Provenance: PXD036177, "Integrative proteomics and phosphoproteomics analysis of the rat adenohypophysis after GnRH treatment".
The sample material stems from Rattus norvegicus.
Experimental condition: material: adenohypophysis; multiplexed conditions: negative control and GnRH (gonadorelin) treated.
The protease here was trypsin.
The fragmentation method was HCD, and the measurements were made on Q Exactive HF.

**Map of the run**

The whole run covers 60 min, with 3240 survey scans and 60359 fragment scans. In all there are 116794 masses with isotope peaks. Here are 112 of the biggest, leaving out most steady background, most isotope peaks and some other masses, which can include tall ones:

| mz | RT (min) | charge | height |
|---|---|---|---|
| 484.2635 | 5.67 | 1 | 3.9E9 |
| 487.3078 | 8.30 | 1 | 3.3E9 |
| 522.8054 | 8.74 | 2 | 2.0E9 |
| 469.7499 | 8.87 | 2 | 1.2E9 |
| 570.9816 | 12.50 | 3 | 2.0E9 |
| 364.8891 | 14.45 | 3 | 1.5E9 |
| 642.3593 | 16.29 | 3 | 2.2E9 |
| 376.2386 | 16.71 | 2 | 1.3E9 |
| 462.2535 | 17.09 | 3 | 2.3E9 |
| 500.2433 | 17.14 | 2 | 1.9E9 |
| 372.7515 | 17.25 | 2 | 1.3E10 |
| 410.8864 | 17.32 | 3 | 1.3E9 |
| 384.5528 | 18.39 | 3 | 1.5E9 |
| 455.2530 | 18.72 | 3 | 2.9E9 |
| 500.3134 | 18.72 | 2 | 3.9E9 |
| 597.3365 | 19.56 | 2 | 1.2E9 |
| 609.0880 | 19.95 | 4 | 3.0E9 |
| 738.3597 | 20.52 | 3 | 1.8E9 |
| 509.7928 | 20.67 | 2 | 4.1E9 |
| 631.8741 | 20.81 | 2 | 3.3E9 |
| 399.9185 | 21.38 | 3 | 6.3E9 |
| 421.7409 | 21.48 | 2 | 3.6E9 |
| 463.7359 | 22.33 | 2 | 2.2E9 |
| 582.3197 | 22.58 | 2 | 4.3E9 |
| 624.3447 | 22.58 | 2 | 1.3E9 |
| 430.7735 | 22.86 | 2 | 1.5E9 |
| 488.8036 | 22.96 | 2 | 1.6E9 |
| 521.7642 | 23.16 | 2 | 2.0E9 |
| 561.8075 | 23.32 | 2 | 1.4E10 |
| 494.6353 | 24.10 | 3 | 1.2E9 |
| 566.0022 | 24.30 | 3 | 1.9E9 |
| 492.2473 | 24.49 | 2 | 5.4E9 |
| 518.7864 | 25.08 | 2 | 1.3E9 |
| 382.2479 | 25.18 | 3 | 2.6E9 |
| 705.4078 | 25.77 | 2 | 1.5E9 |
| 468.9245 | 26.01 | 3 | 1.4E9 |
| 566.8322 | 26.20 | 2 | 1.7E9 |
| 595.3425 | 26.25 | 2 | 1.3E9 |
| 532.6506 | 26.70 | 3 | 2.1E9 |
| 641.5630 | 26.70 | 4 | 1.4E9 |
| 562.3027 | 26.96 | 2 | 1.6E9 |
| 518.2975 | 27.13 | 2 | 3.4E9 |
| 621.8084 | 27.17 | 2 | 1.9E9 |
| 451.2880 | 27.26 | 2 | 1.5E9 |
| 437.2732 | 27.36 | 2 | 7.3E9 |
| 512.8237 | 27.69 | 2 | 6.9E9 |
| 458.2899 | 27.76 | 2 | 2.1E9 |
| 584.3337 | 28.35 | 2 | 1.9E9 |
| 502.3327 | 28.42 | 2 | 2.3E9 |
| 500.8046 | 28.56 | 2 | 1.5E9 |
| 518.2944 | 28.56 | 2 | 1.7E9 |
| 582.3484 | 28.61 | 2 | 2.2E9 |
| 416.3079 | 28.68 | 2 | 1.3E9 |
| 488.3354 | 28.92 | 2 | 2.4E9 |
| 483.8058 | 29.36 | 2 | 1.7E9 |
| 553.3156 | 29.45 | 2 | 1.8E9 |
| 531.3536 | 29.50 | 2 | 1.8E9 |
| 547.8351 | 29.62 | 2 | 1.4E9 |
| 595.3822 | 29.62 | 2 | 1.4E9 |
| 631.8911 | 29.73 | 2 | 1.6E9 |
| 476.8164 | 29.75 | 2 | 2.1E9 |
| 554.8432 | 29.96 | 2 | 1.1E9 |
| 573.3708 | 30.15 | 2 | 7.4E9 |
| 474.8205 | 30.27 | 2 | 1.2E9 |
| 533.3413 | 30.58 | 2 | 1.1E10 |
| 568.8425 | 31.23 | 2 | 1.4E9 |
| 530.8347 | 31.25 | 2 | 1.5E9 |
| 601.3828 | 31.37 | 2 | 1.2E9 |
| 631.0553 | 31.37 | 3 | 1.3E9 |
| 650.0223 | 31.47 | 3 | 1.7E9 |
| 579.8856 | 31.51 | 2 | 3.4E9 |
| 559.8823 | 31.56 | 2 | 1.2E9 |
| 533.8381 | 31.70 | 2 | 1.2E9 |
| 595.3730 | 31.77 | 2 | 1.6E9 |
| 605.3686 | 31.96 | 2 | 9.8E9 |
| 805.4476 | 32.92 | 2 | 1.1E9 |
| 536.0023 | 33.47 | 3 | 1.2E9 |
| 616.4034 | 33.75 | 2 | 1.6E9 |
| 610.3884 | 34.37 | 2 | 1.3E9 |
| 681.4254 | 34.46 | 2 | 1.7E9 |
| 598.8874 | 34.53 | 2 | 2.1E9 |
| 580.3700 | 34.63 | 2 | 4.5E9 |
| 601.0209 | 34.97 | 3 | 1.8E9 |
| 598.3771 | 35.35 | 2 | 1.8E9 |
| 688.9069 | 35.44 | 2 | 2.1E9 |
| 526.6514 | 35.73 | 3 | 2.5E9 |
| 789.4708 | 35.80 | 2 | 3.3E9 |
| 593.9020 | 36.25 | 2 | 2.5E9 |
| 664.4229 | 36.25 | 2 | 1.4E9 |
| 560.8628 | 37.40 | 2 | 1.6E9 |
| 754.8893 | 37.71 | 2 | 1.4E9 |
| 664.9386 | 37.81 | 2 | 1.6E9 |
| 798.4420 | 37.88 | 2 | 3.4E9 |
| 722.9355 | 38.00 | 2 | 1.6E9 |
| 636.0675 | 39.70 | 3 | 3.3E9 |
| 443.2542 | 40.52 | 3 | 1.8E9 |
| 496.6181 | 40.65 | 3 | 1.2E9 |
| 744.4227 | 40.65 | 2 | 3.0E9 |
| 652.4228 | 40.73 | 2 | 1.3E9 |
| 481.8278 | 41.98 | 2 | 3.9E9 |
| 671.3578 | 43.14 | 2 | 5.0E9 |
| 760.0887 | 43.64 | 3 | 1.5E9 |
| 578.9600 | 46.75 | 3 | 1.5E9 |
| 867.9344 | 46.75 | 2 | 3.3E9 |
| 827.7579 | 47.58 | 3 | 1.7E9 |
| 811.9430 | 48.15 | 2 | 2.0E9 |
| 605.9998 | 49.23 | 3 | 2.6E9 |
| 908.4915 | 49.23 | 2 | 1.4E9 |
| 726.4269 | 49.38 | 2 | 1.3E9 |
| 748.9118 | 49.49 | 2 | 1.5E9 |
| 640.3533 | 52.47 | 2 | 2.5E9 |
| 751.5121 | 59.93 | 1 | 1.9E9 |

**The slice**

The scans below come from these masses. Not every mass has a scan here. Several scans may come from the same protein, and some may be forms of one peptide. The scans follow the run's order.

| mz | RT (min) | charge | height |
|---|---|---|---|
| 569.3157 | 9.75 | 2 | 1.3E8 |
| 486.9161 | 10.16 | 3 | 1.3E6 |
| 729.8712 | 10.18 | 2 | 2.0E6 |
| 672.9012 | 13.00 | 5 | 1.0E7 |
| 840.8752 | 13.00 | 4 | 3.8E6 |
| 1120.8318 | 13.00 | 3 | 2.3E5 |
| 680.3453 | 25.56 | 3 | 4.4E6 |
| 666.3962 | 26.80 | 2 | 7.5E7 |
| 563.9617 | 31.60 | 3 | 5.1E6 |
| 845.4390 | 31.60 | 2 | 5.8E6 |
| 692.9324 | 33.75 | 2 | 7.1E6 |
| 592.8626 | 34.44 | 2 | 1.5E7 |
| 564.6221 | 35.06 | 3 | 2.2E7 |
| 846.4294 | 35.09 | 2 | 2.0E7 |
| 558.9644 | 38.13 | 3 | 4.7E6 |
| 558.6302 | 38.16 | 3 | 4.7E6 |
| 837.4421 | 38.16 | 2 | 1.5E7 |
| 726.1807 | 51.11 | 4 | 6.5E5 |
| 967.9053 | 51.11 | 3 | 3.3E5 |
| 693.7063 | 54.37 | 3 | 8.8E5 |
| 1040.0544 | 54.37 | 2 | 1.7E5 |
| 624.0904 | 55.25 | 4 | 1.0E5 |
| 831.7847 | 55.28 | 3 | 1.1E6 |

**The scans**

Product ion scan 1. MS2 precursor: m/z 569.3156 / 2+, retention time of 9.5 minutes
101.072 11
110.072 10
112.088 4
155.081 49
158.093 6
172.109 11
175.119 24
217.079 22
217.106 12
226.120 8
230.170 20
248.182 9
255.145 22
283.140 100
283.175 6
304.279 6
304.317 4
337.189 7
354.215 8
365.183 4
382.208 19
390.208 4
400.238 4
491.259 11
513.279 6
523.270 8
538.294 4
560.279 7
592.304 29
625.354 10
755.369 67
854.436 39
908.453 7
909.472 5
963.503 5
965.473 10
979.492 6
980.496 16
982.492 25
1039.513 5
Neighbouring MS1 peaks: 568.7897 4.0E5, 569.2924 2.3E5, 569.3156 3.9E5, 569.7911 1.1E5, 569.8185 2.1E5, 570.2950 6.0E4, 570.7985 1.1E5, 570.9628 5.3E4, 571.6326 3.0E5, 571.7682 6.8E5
Top candidate: unidentified

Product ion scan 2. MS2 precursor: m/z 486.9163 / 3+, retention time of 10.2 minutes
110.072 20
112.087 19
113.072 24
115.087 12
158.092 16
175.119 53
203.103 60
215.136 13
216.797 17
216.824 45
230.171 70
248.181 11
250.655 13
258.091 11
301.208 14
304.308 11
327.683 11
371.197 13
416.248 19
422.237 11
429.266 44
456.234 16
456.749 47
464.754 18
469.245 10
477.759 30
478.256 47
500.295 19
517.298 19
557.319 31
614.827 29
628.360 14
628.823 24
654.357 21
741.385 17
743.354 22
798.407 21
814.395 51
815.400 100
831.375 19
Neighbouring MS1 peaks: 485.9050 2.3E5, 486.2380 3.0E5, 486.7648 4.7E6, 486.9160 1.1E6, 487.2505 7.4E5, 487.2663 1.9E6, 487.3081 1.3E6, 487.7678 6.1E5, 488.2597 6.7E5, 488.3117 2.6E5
Top candidate: (+229.16)-AQAGANTRPC(+57.02)PS
Confidence: 99%
What each peak is:
112.09: imm R-NH3
203.10: y2+
230.17: whole tag
301.21: b1+
429.27: b2+
500.30: b3+
557.32: b4+
628.36: b5+
628.82: b10++
831.38: y7+

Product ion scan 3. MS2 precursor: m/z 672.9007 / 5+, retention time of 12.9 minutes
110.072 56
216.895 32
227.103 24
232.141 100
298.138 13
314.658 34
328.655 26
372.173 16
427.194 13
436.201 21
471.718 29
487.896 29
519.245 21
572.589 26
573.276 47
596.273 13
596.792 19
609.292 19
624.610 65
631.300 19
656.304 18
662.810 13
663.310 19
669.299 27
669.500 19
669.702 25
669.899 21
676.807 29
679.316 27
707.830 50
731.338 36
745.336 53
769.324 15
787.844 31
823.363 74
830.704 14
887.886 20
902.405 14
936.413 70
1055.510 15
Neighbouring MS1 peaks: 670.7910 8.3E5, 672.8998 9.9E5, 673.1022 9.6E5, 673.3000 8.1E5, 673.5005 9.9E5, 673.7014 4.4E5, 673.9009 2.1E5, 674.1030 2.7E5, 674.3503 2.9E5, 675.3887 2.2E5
Top candidate: (+229.16)-C(+57.02)EHSQALHC(+57.02)HPEAC(+57.02)GPDATC(+57.02)VNRPDGR
Confidence: 99%
What each peak is:
110.07: imm H
227.10: internal PE
232.14: y2+
298.14: internal PEA
328.66: b3++
372.17: b4++
427.19: y4-NH3+
436.20: b5++
471.72: b6++
519.25: b2+
572.59: b12+++
573.28: y10++
596.27: b13+++
596.79: b8++
624.61: y17+++
656.30: b3+
669.30: prec-H2O^5
669.50: prec-NH3^5
669.70: prec-NH3^5 13C
669.90: prec-NH3^5 13C2
676.81: b9++
679.32: y12++
707.83: y13++
745.34: b10++
769.32: y20+++
787.84: y14++
823.36: y15++
830.70: y22+++
887.89: y16++
902.41: y24+++
936.41: y17++
1055.51: b7+

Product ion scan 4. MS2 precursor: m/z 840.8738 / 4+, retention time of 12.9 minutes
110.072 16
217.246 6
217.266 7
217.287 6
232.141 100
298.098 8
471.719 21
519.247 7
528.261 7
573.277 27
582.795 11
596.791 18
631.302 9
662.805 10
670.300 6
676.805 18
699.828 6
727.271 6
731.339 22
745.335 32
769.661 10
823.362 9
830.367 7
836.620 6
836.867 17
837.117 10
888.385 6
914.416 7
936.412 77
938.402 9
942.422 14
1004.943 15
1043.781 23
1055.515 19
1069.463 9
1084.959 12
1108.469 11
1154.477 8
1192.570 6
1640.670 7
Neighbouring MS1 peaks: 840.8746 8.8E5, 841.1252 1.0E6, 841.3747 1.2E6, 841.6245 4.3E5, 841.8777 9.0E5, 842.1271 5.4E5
The same neutral mass as scan 3, in a different charge state and at about the same time. Recurring here: that scan's b7+, b8++, b9++, b10++, y2+, y10++, y15++ and y17++.
Top candidate: (+229.16)-C(+57.02)EHSQALHC(+57.02)HPEAC(+57.02)GPDATC(+57.02)VNRPDGR
Confidence: 90%
What each peak is:
110.07: imm H
232.14: y2+
298.10: internal HC(+57.02)
471.72: b6++
519.25: b2+
528.26: b7++
573.28: y10++
596.79: b8++
670.30: y18+++
676.81: b9++
745.34: b10++
823.36: y15++
836.62: prec-NH3++++
836.87: prec-NH3++++ 13C
837.12: prec-NH3++++ 13C2
936.41: y17++
942.42: b6+
1004.94: y18++
1043.78: b25+++
1055.52: b7+
1084.96: y19++
1108.47: b17++
1192.57: b8+

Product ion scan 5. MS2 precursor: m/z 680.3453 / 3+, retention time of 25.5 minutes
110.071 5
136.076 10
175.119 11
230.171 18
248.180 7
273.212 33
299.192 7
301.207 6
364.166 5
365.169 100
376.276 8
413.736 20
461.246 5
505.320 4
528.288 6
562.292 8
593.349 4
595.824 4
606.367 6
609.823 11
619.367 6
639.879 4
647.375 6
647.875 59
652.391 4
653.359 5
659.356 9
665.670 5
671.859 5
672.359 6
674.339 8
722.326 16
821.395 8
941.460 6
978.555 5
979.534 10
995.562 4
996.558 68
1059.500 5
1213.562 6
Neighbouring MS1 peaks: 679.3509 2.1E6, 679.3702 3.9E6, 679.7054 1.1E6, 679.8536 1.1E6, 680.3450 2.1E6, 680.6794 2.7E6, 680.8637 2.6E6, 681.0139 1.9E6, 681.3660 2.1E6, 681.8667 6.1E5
Top candidate: (+229.16)-VRPEDAGTYVC(+57.02)TATNR
Confidence: 90%
What each peak is:
136.08: imm Y
175.12: y1+
230.17: whole tag
413.74: b5++
461.25: y4+
528.29: b8++
562.29: y5+
609.82: b9++
659.36: b10++
674.34: prec-H2O+++
722.33: y6+
821.40: y7+
1213.56: y11+

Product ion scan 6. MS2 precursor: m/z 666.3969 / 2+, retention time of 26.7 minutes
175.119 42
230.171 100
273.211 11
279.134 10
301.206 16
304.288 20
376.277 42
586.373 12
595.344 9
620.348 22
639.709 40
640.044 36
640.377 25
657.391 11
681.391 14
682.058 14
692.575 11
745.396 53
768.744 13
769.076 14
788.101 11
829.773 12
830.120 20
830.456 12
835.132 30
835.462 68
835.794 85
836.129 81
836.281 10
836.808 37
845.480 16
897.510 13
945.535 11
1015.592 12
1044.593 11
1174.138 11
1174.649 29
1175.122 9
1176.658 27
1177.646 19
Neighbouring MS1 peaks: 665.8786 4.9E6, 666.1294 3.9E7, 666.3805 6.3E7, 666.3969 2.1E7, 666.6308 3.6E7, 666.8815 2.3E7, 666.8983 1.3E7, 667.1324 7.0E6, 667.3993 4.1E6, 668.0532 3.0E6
Top candidate: (+229.16)-SGIVQSGSVIR
Confidence: 90%
What each peak is:
175.12: y1+
230.17: whole tag
586.37: b4+
657.39: prec-H2O++
845.48: y8+
945.54: b8+
1015.59: y10+
1044.59: b9+

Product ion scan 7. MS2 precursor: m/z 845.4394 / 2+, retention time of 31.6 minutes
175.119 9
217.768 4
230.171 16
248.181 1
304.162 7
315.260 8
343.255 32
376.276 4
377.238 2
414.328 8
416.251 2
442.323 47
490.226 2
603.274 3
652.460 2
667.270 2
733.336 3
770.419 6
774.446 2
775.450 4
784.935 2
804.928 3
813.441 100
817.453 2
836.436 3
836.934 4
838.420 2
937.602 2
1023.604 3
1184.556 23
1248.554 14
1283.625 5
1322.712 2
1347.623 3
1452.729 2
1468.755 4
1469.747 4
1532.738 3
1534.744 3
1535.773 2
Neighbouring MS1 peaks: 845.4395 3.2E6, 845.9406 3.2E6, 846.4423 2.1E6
Top candidate: (+229.16)-LVPLNQESM(+15.99)EER
Confidence: 99%
What each peak is:
175.12: y1+
230.17: whole tag
304.16: y2+
315.26: a1+
343.26: b1+
414.33: a2+
442.32: b2+
603.27: y5-CH4SO+
652.46: b4+
667.27: y5+
813.44: prec-CH4SO++
836.44: prec-H2O++
836.93: prec-H2O++ 13C
1023.60: b7+
1184.56: y10-CH4SO+
1248.55: y10+
1283.63: y11-CH4SO+
1322.71: b10-CH4SO+
1347.62: y11+

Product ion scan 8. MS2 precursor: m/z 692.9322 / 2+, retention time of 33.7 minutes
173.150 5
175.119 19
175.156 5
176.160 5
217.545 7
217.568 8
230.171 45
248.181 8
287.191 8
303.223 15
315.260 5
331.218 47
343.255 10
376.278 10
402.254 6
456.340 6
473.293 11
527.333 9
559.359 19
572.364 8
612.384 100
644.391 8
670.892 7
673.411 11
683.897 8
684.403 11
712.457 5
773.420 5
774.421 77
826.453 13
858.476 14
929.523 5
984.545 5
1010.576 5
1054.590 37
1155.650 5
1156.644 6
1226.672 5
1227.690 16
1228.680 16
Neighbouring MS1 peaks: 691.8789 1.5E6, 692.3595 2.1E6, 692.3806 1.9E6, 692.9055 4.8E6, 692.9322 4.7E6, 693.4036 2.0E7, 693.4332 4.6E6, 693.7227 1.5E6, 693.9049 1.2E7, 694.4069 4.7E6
Top candidate: (+229.16)-ILAANPEAK(+229.16)
Confidence: 90%
What each peak is:
230.17: whole tag
315.26: a1+
343.26: b1+
376.28: y1+
456.34: b2+
673.41: y4+
712.46: b5+
929.52: y7+

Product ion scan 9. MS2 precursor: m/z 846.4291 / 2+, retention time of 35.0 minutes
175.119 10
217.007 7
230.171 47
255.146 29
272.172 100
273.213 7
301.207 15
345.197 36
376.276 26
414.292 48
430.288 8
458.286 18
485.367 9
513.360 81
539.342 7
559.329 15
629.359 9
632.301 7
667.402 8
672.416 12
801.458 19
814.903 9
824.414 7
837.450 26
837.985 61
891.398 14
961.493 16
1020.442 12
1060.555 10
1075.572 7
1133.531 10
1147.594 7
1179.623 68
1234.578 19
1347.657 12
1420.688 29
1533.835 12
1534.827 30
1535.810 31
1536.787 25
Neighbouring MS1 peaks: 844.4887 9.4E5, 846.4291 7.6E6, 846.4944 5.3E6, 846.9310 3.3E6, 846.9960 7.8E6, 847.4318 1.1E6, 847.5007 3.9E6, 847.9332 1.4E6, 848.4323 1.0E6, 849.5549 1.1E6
Top candidate: (+229.16)-DITLEC(+57.02)VSSGEPR
Confidence: 99%
What each peak is:
175.12: y1+
230.17: whole tag
255.15: y2-NH3+
272.17: y2+
345.20: b1+
430.29: a2+
458.29: b2+
559.33: b3+
632.30: y6+
672.42: b4+
801.46: b5+
891.40: y8+
961.49: b6+
1020.44: y9+
1060.56: b7+
1133.53: y10+
1147.59: b8+
1234.58: y11+
1347.66: y12+
1420.69: b11+

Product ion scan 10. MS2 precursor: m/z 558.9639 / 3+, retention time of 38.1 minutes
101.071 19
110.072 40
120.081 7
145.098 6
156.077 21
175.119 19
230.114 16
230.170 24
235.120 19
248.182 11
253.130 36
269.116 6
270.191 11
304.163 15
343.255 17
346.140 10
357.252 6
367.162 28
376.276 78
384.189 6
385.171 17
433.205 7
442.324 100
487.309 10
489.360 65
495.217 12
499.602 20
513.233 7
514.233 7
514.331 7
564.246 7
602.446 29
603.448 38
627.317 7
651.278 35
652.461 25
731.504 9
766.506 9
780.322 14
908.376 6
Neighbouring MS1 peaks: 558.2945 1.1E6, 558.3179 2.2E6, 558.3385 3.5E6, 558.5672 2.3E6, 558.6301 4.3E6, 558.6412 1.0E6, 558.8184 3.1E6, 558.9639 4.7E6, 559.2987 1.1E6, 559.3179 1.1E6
Top candidate: (+229.16)-LVPLNQESMEER via the M+1 peak
Confidence: 99%
What each peak is:
101.07: imm Q
175.12: y1+
230.17: whole tag
304.16: y2+
343.26: b1+
433.21: y3+
442.32: b2+
564.25: y4+
651.28: y5+
652.46: b4+
766.51: b5+
780.32: y6+
908.38: y7+

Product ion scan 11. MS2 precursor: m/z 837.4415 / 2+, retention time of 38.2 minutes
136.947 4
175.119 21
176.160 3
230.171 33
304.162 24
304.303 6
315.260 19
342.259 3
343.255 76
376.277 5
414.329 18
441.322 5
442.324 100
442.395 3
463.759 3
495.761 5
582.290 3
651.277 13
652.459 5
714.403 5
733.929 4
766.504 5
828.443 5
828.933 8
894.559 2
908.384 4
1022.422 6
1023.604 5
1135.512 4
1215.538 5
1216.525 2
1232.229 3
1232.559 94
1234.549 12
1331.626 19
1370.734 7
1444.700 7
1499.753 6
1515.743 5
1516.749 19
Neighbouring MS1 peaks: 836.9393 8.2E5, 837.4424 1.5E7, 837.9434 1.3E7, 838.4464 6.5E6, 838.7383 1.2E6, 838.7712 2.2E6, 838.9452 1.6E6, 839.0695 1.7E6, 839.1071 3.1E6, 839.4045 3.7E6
Relative to scan 7, the neutral mass is about 16.00 Da lighter. The peaks in common include scan 7's b1+, b2+, b4+, b7+, y1+ and y2+. Moved by the same mass: scan 7's y5+ to 651.28, y10+ to 1232.56, y11+ to 1331.63.
Top candidate: (+229.16)-LVPLNQESMEER
Confidence: 99%
What each peak is:
175.12: y1+
230.17: whole tag
304.16: y2+
315.26: a1+
343.26: b1+
414.33: a2+
442.32: b2+
582.29: internal PLNQE
651.28: y5+
652.46: b4+
766.50: b5+
828.44: prec-H2O++
828.93: prec-NH3++
894.56: b6+
908.38: y7+
1022.42: y8+
1023.60: b7+
1135.51: y9+
1215.54: y10-NH3+
1232.56: y10+
1331.63: y11+
1499.75: b11+

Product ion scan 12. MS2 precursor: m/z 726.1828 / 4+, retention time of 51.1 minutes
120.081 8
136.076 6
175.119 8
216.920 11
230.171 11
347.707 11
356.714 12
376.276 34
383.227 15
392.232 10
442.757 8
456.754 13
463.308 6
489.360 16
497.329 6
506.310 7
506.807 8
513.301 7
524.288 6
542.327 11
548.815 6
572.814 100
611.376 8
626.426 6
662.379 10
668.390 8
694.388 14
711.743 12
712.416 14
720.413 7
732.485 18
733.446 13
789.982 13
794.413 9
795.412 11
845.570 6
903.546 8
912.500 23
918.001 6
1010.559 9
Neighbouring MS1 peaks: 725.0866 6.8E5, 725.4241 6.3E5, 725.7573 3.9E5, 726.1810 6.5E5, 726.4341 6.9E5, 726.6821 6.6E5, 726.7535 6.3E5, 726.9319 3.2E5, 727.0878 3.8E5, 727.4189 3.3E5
Top candidate: (+229.16)-APVNTAELANLLIQQNHIGSVIK(+229.16)
Confidence: 99%
What each peak is:
230.17: whole tag
376.28: y1+
489.36: y2+
497.33: b3+
611.38: b4+
668.39: y10-NH3++
712.42: b5+
732.49: y5+
733.45: y11++
789.98: y12++
845.57: y6+
903.55: y14++
912.50: b7+

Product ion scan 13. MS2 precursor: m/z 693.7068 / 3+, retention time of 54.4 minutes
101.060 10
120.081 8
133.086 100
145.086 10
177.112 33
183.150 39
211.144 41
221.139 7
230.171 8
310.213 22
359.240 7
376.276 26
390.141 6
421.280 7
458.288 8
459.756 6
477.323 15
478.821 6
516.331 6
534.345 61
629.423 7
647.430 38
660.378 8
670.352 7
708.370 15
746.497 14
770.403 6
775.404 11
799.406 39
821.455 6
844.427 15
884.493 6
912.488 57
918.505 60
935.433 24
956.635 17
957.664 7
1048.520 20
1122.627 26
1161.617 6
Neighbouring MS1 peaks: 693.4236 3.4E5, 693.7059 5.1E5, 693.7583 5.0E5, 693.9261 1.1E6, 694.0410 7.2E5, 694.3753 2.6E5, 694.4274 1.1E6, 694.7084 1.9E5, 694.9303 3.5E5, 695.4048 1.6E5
Top candidate: (+229.16)-LSTEDC(+57.02)LIPLFSDALR
Confidence: 99%
What each peak is:
120.08: imm F
230.17: whole tag
359.24: y3+
459.76: y8++
660.38: b4+
708.37: y6+
775.40: b5+
821.46: y7+
918.51: y8+
935.43: b6+
1048.52: b7+
1161.62: b8+

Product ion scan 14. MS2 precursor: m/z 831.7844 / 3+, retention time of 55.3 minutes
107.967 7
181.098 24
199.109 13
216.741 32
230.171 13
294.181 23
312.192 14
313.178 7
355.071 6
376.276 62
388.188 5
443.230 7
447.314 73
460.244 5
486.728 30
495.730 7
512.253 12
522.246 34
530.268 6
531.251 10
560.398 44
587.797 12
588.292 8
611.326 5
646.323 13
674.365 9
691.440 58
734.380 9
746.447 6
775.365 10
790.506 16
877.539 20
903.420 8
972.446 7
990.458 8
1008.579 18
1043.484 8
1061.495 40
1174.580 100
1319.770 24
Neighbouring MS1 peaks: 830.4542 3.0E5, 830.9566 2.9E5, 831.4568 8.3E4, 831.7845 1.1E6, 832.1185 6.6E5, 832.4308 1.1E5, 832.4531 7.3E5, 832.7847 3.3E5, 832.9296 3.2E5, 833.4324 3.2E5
Top candidate: (+229.16)-EASEEQSALPTLMSVMLAK(+229.16)
Confidence: 99%
What each peak is:
181.10: internal PT-H2O
199.11: internal PT
230.17: whole tag
294.18: internal LPT-H2O
312.19: internal LPT
376.28: y1+
443.23: internal PTLM
447.31: y2+
530.27: internal PTLMS
560.40: y3+
646.32: b4+
691.44: y4+
775.37: b5+
790.51: y5+
877.54: y6+
903.42: b6+
972.45: b7-H2O+
990.46: b7+
1008.58: y7+
1043.48: b8-H2O+
1061.50: b8+
1174.58: b9+
1319.77: y10+

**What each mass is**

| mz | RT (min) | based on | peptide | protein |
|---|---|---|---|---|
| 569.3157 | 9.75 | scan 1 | unassigned | - |
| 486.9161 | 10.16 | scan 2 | (+229.16)-AQAGANTRPC(+57.02)PS | Hspg2 |
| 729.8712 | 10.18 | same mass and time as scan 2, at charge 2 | (+229.16)-AQAGANTRPC(+57.02)PS | Hspg2 |
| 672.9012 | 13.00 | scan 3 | (+229.16)-C(+57.02)EHSQALHC(+57.02)HPEAC(+57.02)GPDATC(+57.02)VNRPDGR | Hspg2 |
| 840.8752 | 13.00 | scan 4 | (+229.16)-C(+57.02)EHSQALHC(+57.02)HPEAC(+57.02)GPDATC(+57.02)VNRPDGR | Hspg2 |
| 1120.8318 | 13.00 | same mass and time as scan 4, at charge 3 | (+229.16)-C(+57.02)EHSQALHC(+57.02)HPEAC(+57.02)GPDATC(+57.02)VNRPDGR | Hspg2 |
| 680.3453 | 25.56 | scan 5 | (+229.16)-VRPEDAGTYVC(+57.02)TATNR | Hspg2 |
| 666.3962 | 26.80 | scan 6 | (+229.16)-SGIVQSGSVIR | Hspg2 |
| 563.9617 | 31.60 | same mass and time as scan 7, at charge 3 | (+229.16)-LVPLNQESM(+15.99)EER | Nup93 |
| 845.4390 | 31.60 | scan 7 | (+229.16)-LVPLNQESM(+15.99)EER | Nup93 |
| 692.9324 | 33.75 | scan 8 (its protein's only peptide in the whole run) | (+229.16)-ILAANPEAK(+229.16) | Suco (rests on one peptide) |
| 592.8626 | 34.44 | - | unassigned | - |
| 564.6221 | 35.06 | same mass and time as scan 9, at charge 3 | (+229.16)-DITLEC(+57.02)VSSGEPR | Hspg2 |
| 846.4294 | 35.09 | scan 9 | (+229.16)-DITLEC(+57.02)VSSGEPR | Hspg2 |
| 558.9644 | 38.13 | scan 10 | (+229.16)-LVPLNQESMEER via the M+1 peak | Nup93 |
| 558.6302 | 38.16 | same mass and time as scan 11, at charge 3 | (+229.16)-LVPLNQESMEER | Nup93 |
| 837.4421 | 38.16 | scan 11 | (+229.16)-LVPLNQESMEER | Nup93 |
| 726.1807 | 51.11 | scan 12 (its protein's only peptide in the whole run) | (+229.16)-APVNTAELANLLIQQNHIGSVIK(+229.16) | Bccip (rests on one peptide) |
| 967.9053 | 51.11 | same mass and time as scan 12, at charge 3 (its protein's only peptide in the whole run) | (+229.16)-APVNTAELANLLIQQNHIGSVIK(+229.16) | Bccip (rests on one peptide) |
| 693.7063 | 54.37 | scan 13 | (+229.16)-LSTEDC(+57.02)LIPLFSDALR | Smg1 |
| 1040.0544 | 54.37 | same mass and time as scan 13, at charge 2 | (+229.16)-LSTEDC(+57.02)LIPLFSDALR | Smg1 |
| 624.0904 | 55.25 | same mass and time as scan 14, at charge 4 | (+229.16)-EASEEQSALPTLMSVMLAK(+229.16) | Tlk2 |
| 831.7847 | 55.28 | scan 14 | (+229.16)-EASEEQSALPTLMSVMLAK(+229.16) | Tlk2 |

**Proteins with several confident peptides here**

- Scans 2, 3, 4, 5, 6 and 9: 5 peptides of Heparan sulfate proteoglycan 2 (Hspg2, F1LTJ5). These scans cover residues 3142-3154, 3543-3553, 3643-3658, 3898-3924 and 4397-4408 of its 4408 residues.